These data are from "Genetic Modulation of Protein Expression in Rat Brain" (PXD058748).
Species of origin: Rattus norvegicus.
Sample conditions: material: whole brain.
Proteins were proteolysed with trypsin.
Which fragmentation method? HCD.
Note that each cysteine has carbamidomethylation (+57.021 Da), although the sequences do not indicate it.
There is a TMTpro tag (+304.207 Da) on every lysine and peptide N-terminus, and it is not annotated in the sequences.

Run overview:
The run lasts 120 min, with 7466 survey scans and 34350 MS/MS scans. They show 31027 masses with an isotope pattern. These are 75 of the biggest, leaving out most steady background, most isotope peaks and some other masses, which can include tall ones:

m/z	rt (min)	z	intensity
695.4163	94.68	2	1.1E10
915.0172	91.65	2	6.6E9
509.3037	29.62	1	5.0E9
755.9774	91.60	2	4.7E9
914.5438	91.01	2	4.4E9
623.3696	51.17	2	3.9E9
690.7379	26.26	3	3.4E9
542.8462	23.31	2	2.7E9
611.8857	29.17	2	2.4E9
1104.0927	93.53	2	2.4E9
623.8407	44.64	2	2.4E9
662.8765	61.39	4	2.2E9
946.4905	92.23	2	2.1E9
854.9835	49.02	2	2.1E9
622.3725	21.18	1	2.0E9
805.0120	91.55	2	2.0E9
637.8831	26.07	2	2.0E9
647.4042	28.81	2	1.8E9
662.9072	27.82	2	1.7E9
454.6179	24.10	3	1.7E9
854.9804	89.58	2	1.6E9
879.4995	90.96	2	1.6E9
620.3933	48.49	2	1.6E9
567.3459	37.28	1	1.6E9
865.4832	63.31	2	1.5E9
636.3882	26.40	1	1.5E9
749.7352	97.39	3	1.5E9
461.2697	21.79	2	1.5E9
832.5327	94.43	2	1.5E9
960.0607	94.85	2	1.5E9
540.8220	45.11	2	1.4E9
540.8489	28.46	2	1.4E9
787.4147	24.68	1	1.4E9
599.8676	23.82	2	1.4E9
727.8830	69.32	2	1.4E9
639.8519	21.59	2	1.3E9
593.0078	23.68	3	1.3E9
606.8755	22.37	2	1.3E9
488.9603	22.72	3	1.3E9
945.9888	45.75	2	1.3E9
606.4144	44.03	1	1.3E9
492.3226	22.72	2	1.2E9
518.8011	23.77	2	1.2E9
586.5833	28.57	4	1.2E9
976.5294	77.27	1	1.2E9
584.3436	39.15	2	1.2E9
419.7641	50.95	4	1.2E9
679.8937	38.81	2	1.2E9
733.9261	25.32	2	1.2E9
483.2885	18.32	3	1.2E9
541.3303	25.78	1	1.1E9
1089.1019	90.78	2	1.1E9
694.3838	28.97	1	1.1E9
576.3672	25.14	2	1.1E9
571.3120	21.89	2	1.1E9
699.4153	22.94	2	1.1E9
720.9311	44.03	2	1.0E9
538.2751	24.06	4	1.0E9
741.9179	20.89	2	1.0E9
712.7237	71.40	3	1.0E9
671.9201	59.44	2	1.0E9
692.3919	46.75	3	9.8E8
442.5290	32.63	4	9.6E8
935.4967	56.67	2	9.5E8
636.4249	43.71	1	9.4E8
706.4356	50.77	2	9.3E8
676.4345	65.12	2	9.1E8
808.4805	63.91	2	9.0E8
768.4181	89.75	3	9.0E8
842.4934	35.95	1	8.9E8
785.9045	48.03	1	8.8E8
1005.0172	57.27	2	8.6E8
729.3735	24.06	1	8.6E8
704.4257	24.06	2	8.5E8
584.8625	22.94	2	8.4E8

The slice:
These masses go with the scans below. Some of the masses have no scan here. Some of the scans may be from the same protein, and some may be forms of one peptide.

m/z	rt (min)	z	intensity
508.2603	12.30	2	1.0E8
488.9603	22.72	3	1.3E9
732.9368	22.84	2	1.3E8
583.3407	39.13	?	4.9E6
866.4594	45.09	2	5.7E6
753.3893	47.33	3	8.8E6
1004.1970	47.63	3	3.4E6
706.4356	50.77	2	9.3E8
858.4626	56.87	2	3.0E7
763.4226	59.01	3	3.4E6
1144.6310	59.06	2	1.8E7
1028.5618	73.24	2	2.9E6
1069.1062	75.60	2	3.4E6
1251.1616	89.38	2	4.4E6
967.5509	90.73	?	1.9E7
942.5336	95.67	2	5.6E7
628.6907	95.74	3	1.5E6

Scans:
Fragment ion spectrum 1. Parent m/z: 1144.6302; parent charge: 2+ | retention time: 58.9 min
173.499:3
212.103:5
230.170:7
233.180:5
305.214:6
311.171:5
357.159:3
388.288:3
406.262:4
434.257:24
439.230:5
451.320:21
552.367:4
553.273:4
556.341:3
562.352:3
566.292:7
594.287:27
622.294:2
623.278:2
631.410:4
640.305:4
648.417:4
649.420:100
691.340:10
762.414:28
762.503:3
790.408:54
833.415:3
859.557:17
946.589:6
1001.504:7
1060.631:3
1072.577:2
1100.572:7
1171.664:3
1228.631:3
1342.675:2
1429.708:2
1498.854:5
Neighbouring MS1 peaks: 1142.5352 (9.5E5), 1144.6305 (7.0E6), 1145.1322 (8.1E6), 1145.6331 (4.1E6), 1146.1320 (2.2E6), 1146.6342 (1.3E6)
Peak labels:
| m/z | ion |
|---|---|
| 451.320 | y1 |
| 552.367 | y2 |
| 649.420 | y3 |
| 762.503 | y4 |
| 859.557 | y5 |
| 946.589 | y6 |
| 1060.631 | y7 |
| 1498.854 | y11 |
| 434.257 | b1 |
| 594.287 | b2 |
| 691.340 | b3 |
| 790.408 | b4 |
| 1001.504 | b6 |
| 1100.572 | b7 |
| 1228.631 | b8 |
| 1342.675 | b9 |
| 1429.708 | b10 |
| 631.410 | y3-H2O |
| 1171.664 | y8-NH3 |
| 406.262 | a1 |
| 566.292 | a2 |
| 762.414 | a4 |
| 1072.577 | a7 |
| 212.103 | internal-PN |
| 311.171 | internal-VPN |
| 357.159 | internal-CPV |
| 439.230 | internal-PNVQ |
| 553.273 | internal-PNVQN |
| 640.305 | internal-PNVQNS |
| 305.214 | cleaved tag |
Likeliest peptide: ECPVPNVQNSPIPTK
Estimated confidence: 0.99

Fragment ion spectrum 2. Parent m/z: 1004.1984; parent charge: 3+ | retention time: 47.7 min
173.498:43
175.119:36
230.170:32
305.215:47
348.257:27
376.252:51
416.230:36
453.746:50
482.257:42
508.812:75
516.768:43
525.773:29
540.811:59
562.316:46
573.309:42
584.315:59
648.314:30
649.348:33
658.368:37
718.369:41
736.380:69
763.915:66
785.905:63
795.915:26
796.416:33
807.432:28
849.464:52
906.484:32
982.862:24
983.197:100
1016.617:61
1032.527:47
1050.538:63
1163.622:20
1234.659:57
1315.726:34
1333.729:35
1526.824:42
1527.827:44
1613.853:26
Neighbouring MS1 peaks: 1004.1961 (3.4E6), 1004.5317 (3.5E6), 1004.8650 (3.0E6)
Peak labels:
| m/z | ion |
|---|---|
| 175.119 | y1 |
| 648.314 | y5 |
| 540.811 | y6^2+ |
| 795.915 | y11^2+ |
| 376.252 | b1 |
| 562.316 | b3 |
| 649.348 | b4 |
| 736.380 | b5 |
| 849.464 | b6 |
| 906.484 | b7 |
| 1050.538 | b9 |
| 1163.622 | b10 |
| 1234.659 | b11 |
| 1333.729 | b12 |
| 584.315 | y5-CH4SO |
| 1016.617 | y6-CH4SO |
| 508.812 | y6-CH4SO^2+ |
| 1526.824 | y11-CH4SO |
| 763.915 | y11-CH4SO^2+ |
| 718.369 | b5-H2O |
| 1032.527 | b9-H2O |
| 1315.726 | b12-H2O |
| 1613.853 | b15-H2O |
| 348.257 | a1 |
| 982.862 | p-CH4SO^3+ |
| 305.215 | cleaved tag |
| 796.416 | y11^2+ isotope |
| 1527.827 | y11-CH4SO isotope |
Likeliest peptide: AGESSLGGSLAVSPNPSDKPM(ox)TQR
Estimated confidence: 0.99

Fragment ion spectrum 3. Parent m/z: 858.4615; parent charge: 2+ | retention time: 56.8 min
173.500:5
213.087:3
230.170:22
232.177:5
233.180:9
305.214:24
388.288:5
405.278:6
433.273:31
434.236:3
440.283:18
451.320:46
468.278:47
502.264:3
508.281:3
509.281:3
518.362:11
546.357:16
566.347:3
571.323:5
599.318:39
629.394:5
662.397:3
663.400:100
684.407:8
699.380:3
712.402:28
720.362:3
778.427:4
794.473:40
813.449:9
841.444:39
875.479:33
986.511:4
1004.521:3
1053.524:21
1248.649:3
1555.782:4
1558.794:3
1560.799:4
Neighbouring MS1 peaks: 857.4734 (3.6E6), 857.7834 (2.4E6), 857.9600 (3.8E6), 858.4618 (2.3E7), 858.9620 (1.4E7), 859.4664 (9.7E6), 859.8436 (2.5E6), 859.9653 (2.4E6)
Peak labels:
| m/z | ion |
|---|---|
| 451.320 | y1 |
| 566.347 | y2 |
| 663.400 | y3 |
| 778.427 | y4 |
| 875.479 | y5 |
| 1004.521 | y6 |
| 1248.649 | y8 |
| 468.278 | b1 |
| 599.318 | b2 |
| 712.402 | b3 |
| 841.444 | b4 |
| 1053.524 | b6 |
| 986.511 | y6-H2O |
| 440.283 | a1 |
| 571.323 | a2 |
| 684.407 | a3 |
| 813.449 | a4 |
| 213.087 | internal-PD |
| 305.214 | cleaved tag |
Likeliest peptide: YMLEPDPDK
Estimated confidence: 0.99

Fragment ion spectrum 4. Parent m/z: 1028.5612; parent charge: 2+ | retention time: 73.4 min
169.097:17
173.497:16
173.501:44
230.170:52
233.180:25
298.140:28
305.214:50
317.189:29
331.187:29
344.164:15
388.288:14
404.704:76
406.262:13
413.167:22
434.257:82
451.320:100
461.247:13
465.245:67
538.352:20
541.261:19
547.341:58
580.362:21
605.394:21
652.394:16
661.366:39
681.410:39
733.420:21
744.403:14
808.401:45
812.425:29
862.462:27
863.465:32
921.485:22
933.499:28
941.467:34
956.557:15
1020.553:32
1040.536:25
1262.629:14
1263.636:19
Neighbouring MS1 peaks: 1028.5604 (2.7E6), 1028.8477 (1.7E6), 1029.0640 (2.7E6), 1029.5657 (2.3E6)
Peak labels:
| m/z | ion |
|---|---|
| 451.320 | y1 |
| 580.362 | y2 |
| 681.410 | y3 |
| 434.257 | b1 |
| 547.341 | b2 |
| 733.420 | b3 |
| 862.462 | b4 |
| 933.499 | b5 |
| 1262.629 | b8 |
| 406.262 | a1 |
| 305.214 | cleaved tag |
| 1263.636 | b8 isotope |
Likeliest peptide: ELWEASQNITEK
Estimated confidence: 0.99

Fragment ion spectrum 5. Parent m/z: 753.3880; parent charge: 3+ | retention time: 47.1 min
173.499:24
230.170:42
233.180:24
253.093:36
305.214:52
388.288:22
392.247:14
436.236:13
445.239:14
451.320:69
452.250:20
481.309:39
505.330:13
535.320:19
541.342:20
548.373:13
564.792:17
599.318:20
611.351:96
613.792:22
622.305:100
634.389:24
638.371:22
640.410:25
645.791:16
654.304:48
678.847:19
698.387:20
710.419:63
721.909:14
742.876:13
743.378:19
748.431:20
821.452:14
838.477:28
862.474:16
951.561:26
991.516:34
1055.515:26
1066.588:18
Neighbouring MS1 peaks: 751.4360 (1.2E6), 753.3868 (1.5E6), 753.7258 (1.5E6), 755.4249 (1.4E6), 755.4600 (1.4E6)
Peak labels:
| m/z | ion |
|---|---|
| 451.320 | y1 |
| 611.351 | y2 |
| 710.419 | y3 |
| 838.477 | y4 |
| 951.561 | y5 |
| 1066.588 | y6 |
| 452.250 | b1 |
| 599.318 | b2 |
| 698.387 | b3 |
| 1055.515 | b6 |
| 654.304 | b8^2+ |
| 821.452 | y4-NH3 |
| 535.320 | b2-CH4SO |
| 634.389 | b3-CH4SO |
| 748.431 | b4-CH4SO |
| 862.474 | b5-CH4SO |
| 991.516 | b6-CH4SO |
| 645.791 | b8-NH3^2+ |
| 253.093 | internal-HD |
| 305.214 | cleaved tag |
Likeliest peptide: M(ox)FVNNEHDLQVCK
Estimated confidence: 0.99

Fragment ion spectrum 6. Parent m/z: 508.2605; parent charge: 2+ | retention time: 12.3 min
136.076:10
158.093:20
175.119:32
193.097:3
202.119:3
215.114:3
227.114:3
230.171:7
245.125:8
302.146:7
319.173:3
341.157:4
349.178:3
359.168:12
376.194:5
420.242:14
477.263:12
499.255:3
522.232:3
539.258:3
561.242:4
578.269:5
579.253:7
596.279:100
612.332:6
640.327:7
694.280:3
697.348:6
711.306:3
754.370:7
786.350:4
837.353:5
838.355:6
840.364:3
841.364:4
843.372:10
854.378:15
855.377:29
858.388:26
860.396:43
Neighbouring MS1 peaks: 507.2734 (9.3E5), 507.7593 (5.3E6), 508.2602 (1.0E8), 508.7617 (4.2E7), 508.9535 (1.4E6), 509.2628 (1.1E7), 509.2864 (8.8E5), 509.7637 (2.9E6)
Peak labels:
| m/z | ion |
|---|---|
| 175.119 | y1 |
| 319.173 | y3 |
| 376.194 | y4 |
| 539.258 | y5 |
| 596.279 | y6 |
| 420.242 | b1 |
| 477.263 | b2 |
| 640.327 | b3 |
| 697.348 | b4 |
| 754.370 | b5 |
| 158.093 | y1-NH3 |
| 245.125 | y2-NH3 |
| 302.146 | y3-NH3 |
| 359.168 | y4-NH3 |
| 522.232 | y5-NH3 |
| 578.269 | y6-H2O |
| 579.253 | y6-NH3 |
| 612.332 | a3 |
| 499.255 | p-H2O^2+ |
| 136.076 | Imm-Y |
Likeliest peptide: DGYGGSR
Estimated confidence: 0.99

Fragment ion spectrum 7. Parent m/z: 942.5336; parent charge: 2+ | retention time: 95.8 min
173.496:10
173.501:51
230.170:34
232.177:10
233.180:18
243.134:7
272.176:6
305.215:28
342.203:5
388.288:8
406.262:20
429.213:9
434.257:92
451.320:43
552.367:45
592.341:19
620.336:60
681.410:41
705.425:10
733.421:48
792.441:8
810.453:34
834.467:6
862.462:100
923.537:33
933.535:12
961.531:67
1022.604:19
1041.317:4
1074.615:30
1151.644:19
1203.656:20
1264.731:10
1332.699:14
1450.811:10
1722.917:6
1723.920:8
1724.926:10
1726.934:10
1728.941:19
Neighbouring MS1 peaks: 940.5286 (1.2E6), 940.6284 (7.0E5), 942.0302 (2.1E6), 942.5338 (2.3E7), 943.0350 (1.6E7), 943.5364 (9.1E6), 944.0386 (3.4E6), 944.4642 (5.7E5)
Peak labels:
| m/z | ion |
|---|---|
| 451.320 | y1 |
| 552.367 | y2 |
| 681.410 | y3 |
| 810.453 | y4 |
| 923.537 | y5 |
| 1022.604 | y6 |
| 1151.644 | y7 |
| 1264.731 | y8 |
| 1450.811 | y9 |
| 434.257 | b1 |
| 620.336 | b2 |
| 733.421 | b3 |
| 862.462 | b4 |
| 961.531 | b5 |
| 1074.615 | b6 |
| 1203.656 | b7 |
| 1332.699 | b8 |
| 792.441 | y4-H2O |
| 406.262 | a1 |
| 592.341 | a2 |
| 705.425 | a3 |
| 834.467 | a4 |
| 933.535 | p-H2O^2+ |
| 243.134 | internal-LE |
| 342.203 | internal-LEV |
| 429.213 | internal-WLE |
| 305.215 | cleaved tag |
Likeliest peptide: EWLEVLEETK
Estimated confidence: 0.99

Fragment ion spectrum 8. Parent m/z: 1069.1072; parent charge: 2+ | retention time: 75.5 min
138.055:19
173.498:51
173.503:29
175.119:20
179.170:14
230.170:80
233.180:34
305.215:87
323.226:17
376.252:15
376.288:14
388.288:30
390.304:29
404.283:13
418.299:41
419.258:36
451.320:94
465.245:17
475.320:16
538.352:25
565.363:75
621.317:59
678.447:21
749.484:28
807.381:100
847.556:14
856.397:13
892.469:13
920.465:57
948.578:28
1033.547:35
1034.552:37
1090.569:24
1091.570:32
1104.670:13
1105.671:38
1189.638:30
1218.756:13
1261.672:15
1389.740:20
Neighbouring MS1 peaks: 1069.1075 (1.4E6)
Peak labels:
| m/z | ion |
|---|---|
| 451.320 | y1 |
| 565.363 | y2 |
| 678.447 | y3 |
| 749.484 | y4 |
| 948.578 | y6 |
| 1104.670 | y8 |
| 419.258 | b1 |
| 621.317 | b3 |
| 807.381 | b5 |
| 920.465 | b6 |
| 1033.547 | b7 |
| 1090.569 | b8 |
| 1189.638 | b9 |
| 892.469 | a6 |
| 305.215 | cleaved tag |
| 1034.552 | b7 isotope |
| 1091.570 | b8 isotope |
Likeliest peptide: NSDGEIIGVAQAINK
Estimated confidence: 0.99

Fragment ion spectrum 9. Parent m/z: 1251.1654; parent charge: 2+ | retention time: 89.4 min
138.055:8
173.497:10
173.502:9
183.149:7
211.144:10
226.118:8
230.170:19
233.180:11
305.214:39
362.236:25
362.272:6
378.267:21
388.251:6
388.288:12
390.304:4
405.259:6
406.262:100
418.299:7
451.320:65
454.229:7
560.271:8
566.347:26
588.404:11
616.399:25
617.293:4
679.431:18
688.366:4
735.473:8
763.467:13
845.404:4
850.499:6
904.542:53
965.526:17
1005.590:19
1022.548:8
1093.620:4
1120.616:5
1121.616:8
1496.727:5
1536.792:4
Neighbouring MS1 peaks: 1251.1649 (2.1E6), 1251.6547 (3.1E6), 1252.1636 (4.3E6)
Peak labels:
| m/z | ion |
|---|---|
| 451.320 | y1 |
| 566.347 | y2 |
| 679.431 | y3 |
| 904.542 | y5 |
| 1005.590 | y6 |
| 1120.616 | y7 |
| 1536.792 | y11 |
| 406.262 | b1 |
| 616.399 | b3 |
| 763.467 | b4 |
| 850.499 | b5 |
| 965.526 | b6 |
| 1022.548 | b7 |
| 1121.616 | b8 |
| 1496.727 | b11 |
| 378.267 | a1 |
| 588.404 | a3 |
| 735.473 | a4 |
| 1093.620 | a8 |
| 183.149 | internal-PL-CO |
| 211.144 | internal-PL |
| 226.118 | internal-PQ |
| 454.229 | internal-PQLD |
| 560.271 | internal-PLFSD |
| 617.293 | internal-PLFSDG |
| 305.214 | cleaved tag |
Likeliest peptide: TPLFSDGVEMDTPQLDK
Estimated confidence: 0.90

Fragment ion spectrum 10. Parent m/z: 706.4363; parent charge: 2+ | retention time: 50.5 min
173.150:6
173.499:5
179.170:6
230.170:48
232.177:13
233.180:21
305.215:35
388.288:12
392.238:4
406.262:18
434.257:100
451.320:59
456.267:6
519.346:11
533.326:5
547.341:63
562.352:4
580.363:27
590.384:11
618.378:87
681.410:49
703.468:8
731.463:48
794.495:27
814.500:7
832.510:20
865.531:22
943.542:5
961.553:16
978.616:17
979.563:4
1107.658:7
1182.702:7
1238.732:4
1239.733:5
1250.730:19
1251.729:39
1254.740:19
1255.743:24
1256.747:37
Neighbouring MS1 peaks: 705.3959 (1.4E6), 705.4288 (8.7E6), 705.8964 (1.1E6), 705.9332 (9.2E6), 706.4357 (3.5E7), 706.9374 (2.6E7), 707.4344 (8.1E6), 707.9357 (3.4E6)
Peak labels:
| m/z | ion |
|---|---|
| 451.320 | y1 |
| 580.363 | y2 |
| 681.410 | y3 |
| 794.495 | y4 |
| 865.531 | y5 |
| 978.616 | y6 |
| 434.257 | b1 |
| 547.341 | b2 |
| 618.378 | b3 |
| 731.463 | b4 |
| 832.510 | b5 |
| 961.553 | b6 |
| 562.352 | y2-H2O |
| 814.500 | b5-H2O |
| 943.542 | b6-H2O |
| 406.262 | a1 |
| 519.346 | a2 |
| 590.384 | a3 |
| 703.468 | a4 |
| 305.215 | cleaved tag |
Likeliest peptide: ELALTEK
Estimated confidence: 0.99

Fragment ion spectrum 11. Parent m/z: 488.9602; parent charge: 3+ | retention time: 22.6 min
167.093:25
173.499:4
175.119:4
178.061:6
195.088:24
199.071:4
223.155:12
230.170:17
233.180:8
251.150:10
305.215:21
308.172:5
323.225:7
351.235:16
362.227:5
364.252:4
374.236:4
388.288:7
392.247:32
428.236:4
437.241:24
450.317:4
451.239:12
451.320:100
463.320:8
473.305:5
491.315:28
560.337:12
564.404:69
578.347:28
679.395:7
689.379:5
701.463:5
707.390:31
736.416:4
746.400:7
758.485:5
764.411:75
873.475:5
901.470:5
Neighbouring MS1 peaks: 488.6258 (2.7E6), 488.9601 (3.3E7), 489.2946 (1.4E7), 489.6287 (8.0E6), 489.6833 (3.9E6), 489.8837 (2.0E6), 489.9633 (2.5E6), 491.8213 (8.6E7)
Peak labels:
| m/z | ion |
|---|---|
| 451.320 | y1 |
| 564.404 | y2 |
| 701.463 | y3 |
| 351.235 | y3^2+ |
| 758.485 | y4 |
| 392.247 | b1 |
| 491.315 | b2 |
| 578.347 | b3 |
| 707.390 | b4 |
| 764.411 | b5 |
| 901.470 | b6 |
| 451.239 | b6^2+ |
| 473.305 | b2-H2O |
| 560.337 | b3-H2O |
| 689.379 | b4-H2O |
| 746.400 | b5-H2O |
| 364.252 | a1 |
| 463.320 | a2 |
| 679.395 | a4 |
| 736.416 | a5 |
| 873.475 | a6 |
| 167.093 | internal-GH-CO |
| 195.088 | internal-GH |
| 223.155 | internal-HL-CO |
| 251.150 | internal-HL |
| 308.172 | internal-GHL |
| 305.215 | cleaved tag |
Likeliest peptide: SVSEGHLK
Estimated confidence: 0.99

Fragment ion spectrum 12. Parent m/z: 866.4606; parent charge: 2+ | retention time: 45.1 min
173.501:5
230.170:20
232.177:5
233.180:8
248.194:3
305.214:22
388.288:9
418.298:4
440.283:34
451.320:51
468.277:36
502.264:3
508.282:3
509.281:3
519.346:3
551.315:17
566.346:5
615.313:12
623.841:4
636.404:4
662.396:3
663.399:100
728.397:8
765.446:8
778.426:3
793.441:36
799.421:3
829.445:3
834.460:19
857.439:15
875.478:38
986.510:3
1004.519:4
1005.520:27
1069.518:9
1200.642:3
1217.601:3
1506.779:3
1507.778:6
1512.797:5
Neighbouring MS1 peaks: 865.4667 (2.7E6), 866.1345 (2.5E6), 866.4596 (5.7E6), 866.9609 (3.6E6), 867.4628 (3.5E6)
Compared with scan 3, this peptide measures about 16.00 Da heavier. Recurring here: scan 3's b1, y1, y2, y3, y4, y5 and y6. Moved by the same mass: scan 3's b2 to 615.313, b3 to 728.397, b4 to 857.439, b6 to 1069.518.
Peak labels:
| m/z | ion |
|---|---|
| 451.320 | y1 |
| 566.346 | y2 |
| 663.399 | y3 |
| 778.426 | y4 |
| 875.478 | y5 |
| 1004.519 | y6 |
| 468.277 | b1 |
| 615.313 | b2 |
| 728.397 | b3 |
| 857.439 | b4 |
| 1069.518 | b6 |
| 986.510 | y6-H2O |
| 1200.642 | y8-CH4SO |
| 551.315 | b2-CH4SO |
| 793.441 | b4-CH4SO |
| 1005.520 | b6-CH4SO |
| 1217.601 | b8-CH4SO |
| 440.283 | a1 |
| 829.445 | a4 |
| 834.460 | p-CH4SO^2+ |
| 305.214 | cleaved tag |
Likeliest peptide: YM(ox)LEPDPDK
Estimated confidence: 0.99

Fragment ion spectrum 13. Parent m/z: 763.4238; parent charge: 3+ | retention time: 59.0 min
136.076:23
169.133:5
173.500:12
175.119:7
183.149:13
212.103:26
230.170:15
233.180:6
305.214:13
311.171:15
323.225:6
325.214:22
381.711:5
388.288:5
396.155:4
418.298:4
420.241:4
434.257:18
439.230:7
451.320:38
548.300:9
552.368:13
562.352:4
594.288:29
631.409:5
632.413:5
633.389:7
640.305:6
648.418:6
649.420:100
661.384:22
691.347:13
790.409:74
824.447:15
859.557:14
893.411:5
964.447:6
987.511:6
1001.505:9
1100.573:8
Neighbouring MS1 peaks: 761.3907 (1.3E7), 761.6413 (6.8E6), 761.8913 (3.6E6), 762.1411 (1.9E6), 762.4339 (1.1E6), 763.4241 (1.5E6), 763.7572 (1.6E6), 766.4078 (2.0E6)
The same neutral mass as scan 1, at another charge and at about the same time. Recurring here: scan 1's b3, b4, b6, b7, y1, y2, y3 and y5.
Peak labels:
| m/z | ion |
|---|---|
| 451.320 | y1 |
| 552.368 | y2 |
| 649.420 | y3 |
| 325.214 | y3^2+ |
| 859.557 | y5 |
| 434.257 | b1 |
| 594.288 | b2 |
| 691.347 | b3 |
| 790.409 | b4 |
| 1001.505 | b6 |
| 1100.573 | b7 |
| 631.409 | y3-H2O |
| 212.103 | internal-PN |
| 311.171 | internal-VPN |
| 439.230 | internal-PNVQ |
| 640.305 | internal-PNVQNS |
| 305.214 | cleaved tag |
Likeliest peptide: ECPVPNVQNSPIPTK
Estimated confidence: 0.99

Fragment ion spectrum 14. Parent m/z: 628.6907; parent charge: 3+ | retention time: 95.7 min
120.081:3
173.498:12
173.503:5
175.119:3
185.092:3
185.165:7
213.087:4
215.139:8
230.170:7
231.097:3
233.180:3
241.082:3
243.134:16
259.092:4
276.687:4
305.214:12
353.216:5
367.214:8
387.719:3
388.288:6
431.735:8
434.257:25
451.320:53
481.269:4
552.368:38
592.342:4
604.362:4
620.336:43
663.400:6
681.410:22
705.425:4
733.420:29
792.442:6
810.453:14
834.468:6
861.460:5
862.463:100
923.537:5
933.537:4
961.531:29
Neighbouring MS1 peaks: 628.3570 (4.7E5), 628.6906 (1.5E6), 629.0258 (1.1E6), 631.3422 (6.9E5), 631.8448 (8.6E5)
The same neutral mass as scan 7, at another charge and at about the same time. Recurring here: scan 7's b3, b4, b5, y1, y2, y3, y4 and y5.
Peak labels:
| m/z | ion |
|---|---|
| 451.320 | y1 |
| 552.368 | y2 |
| 276.687 | y2^2+ |
| 681.410 | y3 |
| 810.453 | y4 |
| 923.537 | y5 |
| 434.257 | b1 |
| 620.336 | b2 |
| 733.420 | b3 |
| 862.463 | b4 |
| 961.531 | b5 |
| 663.400 | y3-H2O |
| 792.442 | y4-H2O |
| 592.342 | a2 |
| 705.425 | a3 |
| 834.468 | a4 |
| 933.537 | a5 |
| 213.087 | internal-ET-H2O |
| 215.139 | internal-LE-CO |
| 231.097 | internal-ET |
| 241.082 | internal-EE-H2O |
| 243.134 | internal-LE |
| 259.092 | internal-EE |
| 305.214 | cleaved tag |
Likeliest peptide: EWLEVLEETK
Estimated confidence: 0.99

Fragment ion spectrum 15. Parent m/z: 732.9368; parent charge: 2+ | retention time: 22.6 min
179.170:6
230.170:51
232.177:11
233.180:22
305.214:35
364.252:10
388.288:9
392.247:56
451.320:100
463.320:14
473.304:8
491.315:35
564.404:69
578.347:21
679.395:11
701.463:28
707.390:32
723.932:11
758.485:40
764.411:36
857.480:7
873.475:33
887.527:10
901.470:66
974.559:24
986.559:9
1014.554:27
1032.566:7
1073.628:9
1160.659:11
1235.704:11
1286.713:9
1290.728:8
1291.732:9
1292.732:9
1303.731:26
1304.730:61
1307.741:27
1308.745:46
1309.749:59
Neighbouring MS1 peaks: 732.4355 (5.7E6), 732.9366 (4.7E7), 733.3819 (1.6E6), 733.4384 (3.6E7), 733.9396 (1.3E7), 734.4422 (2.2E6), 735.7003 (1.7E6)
Same neutral mass as scan 11, in a different charge state and at about the same time. Recurring here: scan 11's b3, b4, b5, b6, y1, y2, y3 and y4.
Peak labels:
| m/z | ion |
|---|---|
| 451.320 | y1 |
| 564.404 | y2 |
| 701.463 | y3 |
| 758.485 | y4 |
| 887.527 | y5 |
| 974.559 | y6 |
| 1073.628 | y7 |
| 392.247 | b1 |
| 491.315 | b2 |
| 578.347 | b3 |
| 707.390 | b4 |
| 764.411 | b5 |
| 901.470 | b6 |
| 1014.554 | b7 |
| 473.304 | b2-H2O |
| 364.252 | a1 |
| 463.320 | a2 |
| 679.395 | a4 |
| 873.475 | a6 |
| 986.559 | a7 |
| 723.932 | p-H2O^2+ |
| 305.214 | cleaved tag |
Likeliest peptide: SVSEGHLK
Estimated confidence: 0.99

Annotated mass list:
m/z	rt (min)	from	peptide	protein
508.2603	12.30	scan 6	DGYGGSR	Rbmx (or a close relative)
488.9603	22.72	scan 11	SVSEGHLK	Gfap
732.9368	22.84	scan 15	SVSEGHLK	Gfap
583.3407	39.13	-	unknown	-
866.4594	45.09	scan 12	YM(ox)LEPDPDK	Aak1
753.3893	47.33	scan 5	M(ox)FVNNEHDLQVCK	Aak1
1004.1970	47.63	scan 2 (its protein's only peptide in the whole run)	AGESSLGGSLAVSPNPSDKPM(ox)TQR	Fam174a (rests on one peptide)
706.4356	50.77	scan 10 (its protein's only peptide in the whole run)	ELALTEK	Padi2 (rests on one peptide)
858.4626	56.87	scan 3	YMLEPDPDK	Aak1
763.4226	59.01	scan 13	ECPVPNVQNSPIPTK	Aak1
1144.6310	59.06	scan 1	ECPVPNVQNSPIPTK	Aak1
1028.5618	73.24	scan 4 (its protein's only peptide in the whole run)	ELWEASQNITEK	Mtrfr (rests on one peptide)
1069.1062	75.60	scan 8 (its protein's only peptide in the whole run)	NSDGEIIGVAQAINK	Pde11a (rests on one peptide)
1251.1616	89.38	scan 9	TPLFSDGVEMDTPQLDK	Herc1
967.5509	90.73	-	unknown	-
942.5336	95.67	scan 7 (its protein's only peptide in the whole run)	EWLEVLEETK	Exoc8 (rests on one peptide)
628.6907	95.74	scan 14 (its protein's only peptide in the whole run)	EWLEVLEETK	Exoc8 (rests on one peptide)

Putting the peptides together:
- Scans 1, 3, 5, 12 and 13: 3 peptides of AP2-associated protein kinase 1 (Aak1, A0A8I6A6D5). These scans cover residues 76-88, 292-300 and 318-332 of its 1305 residues.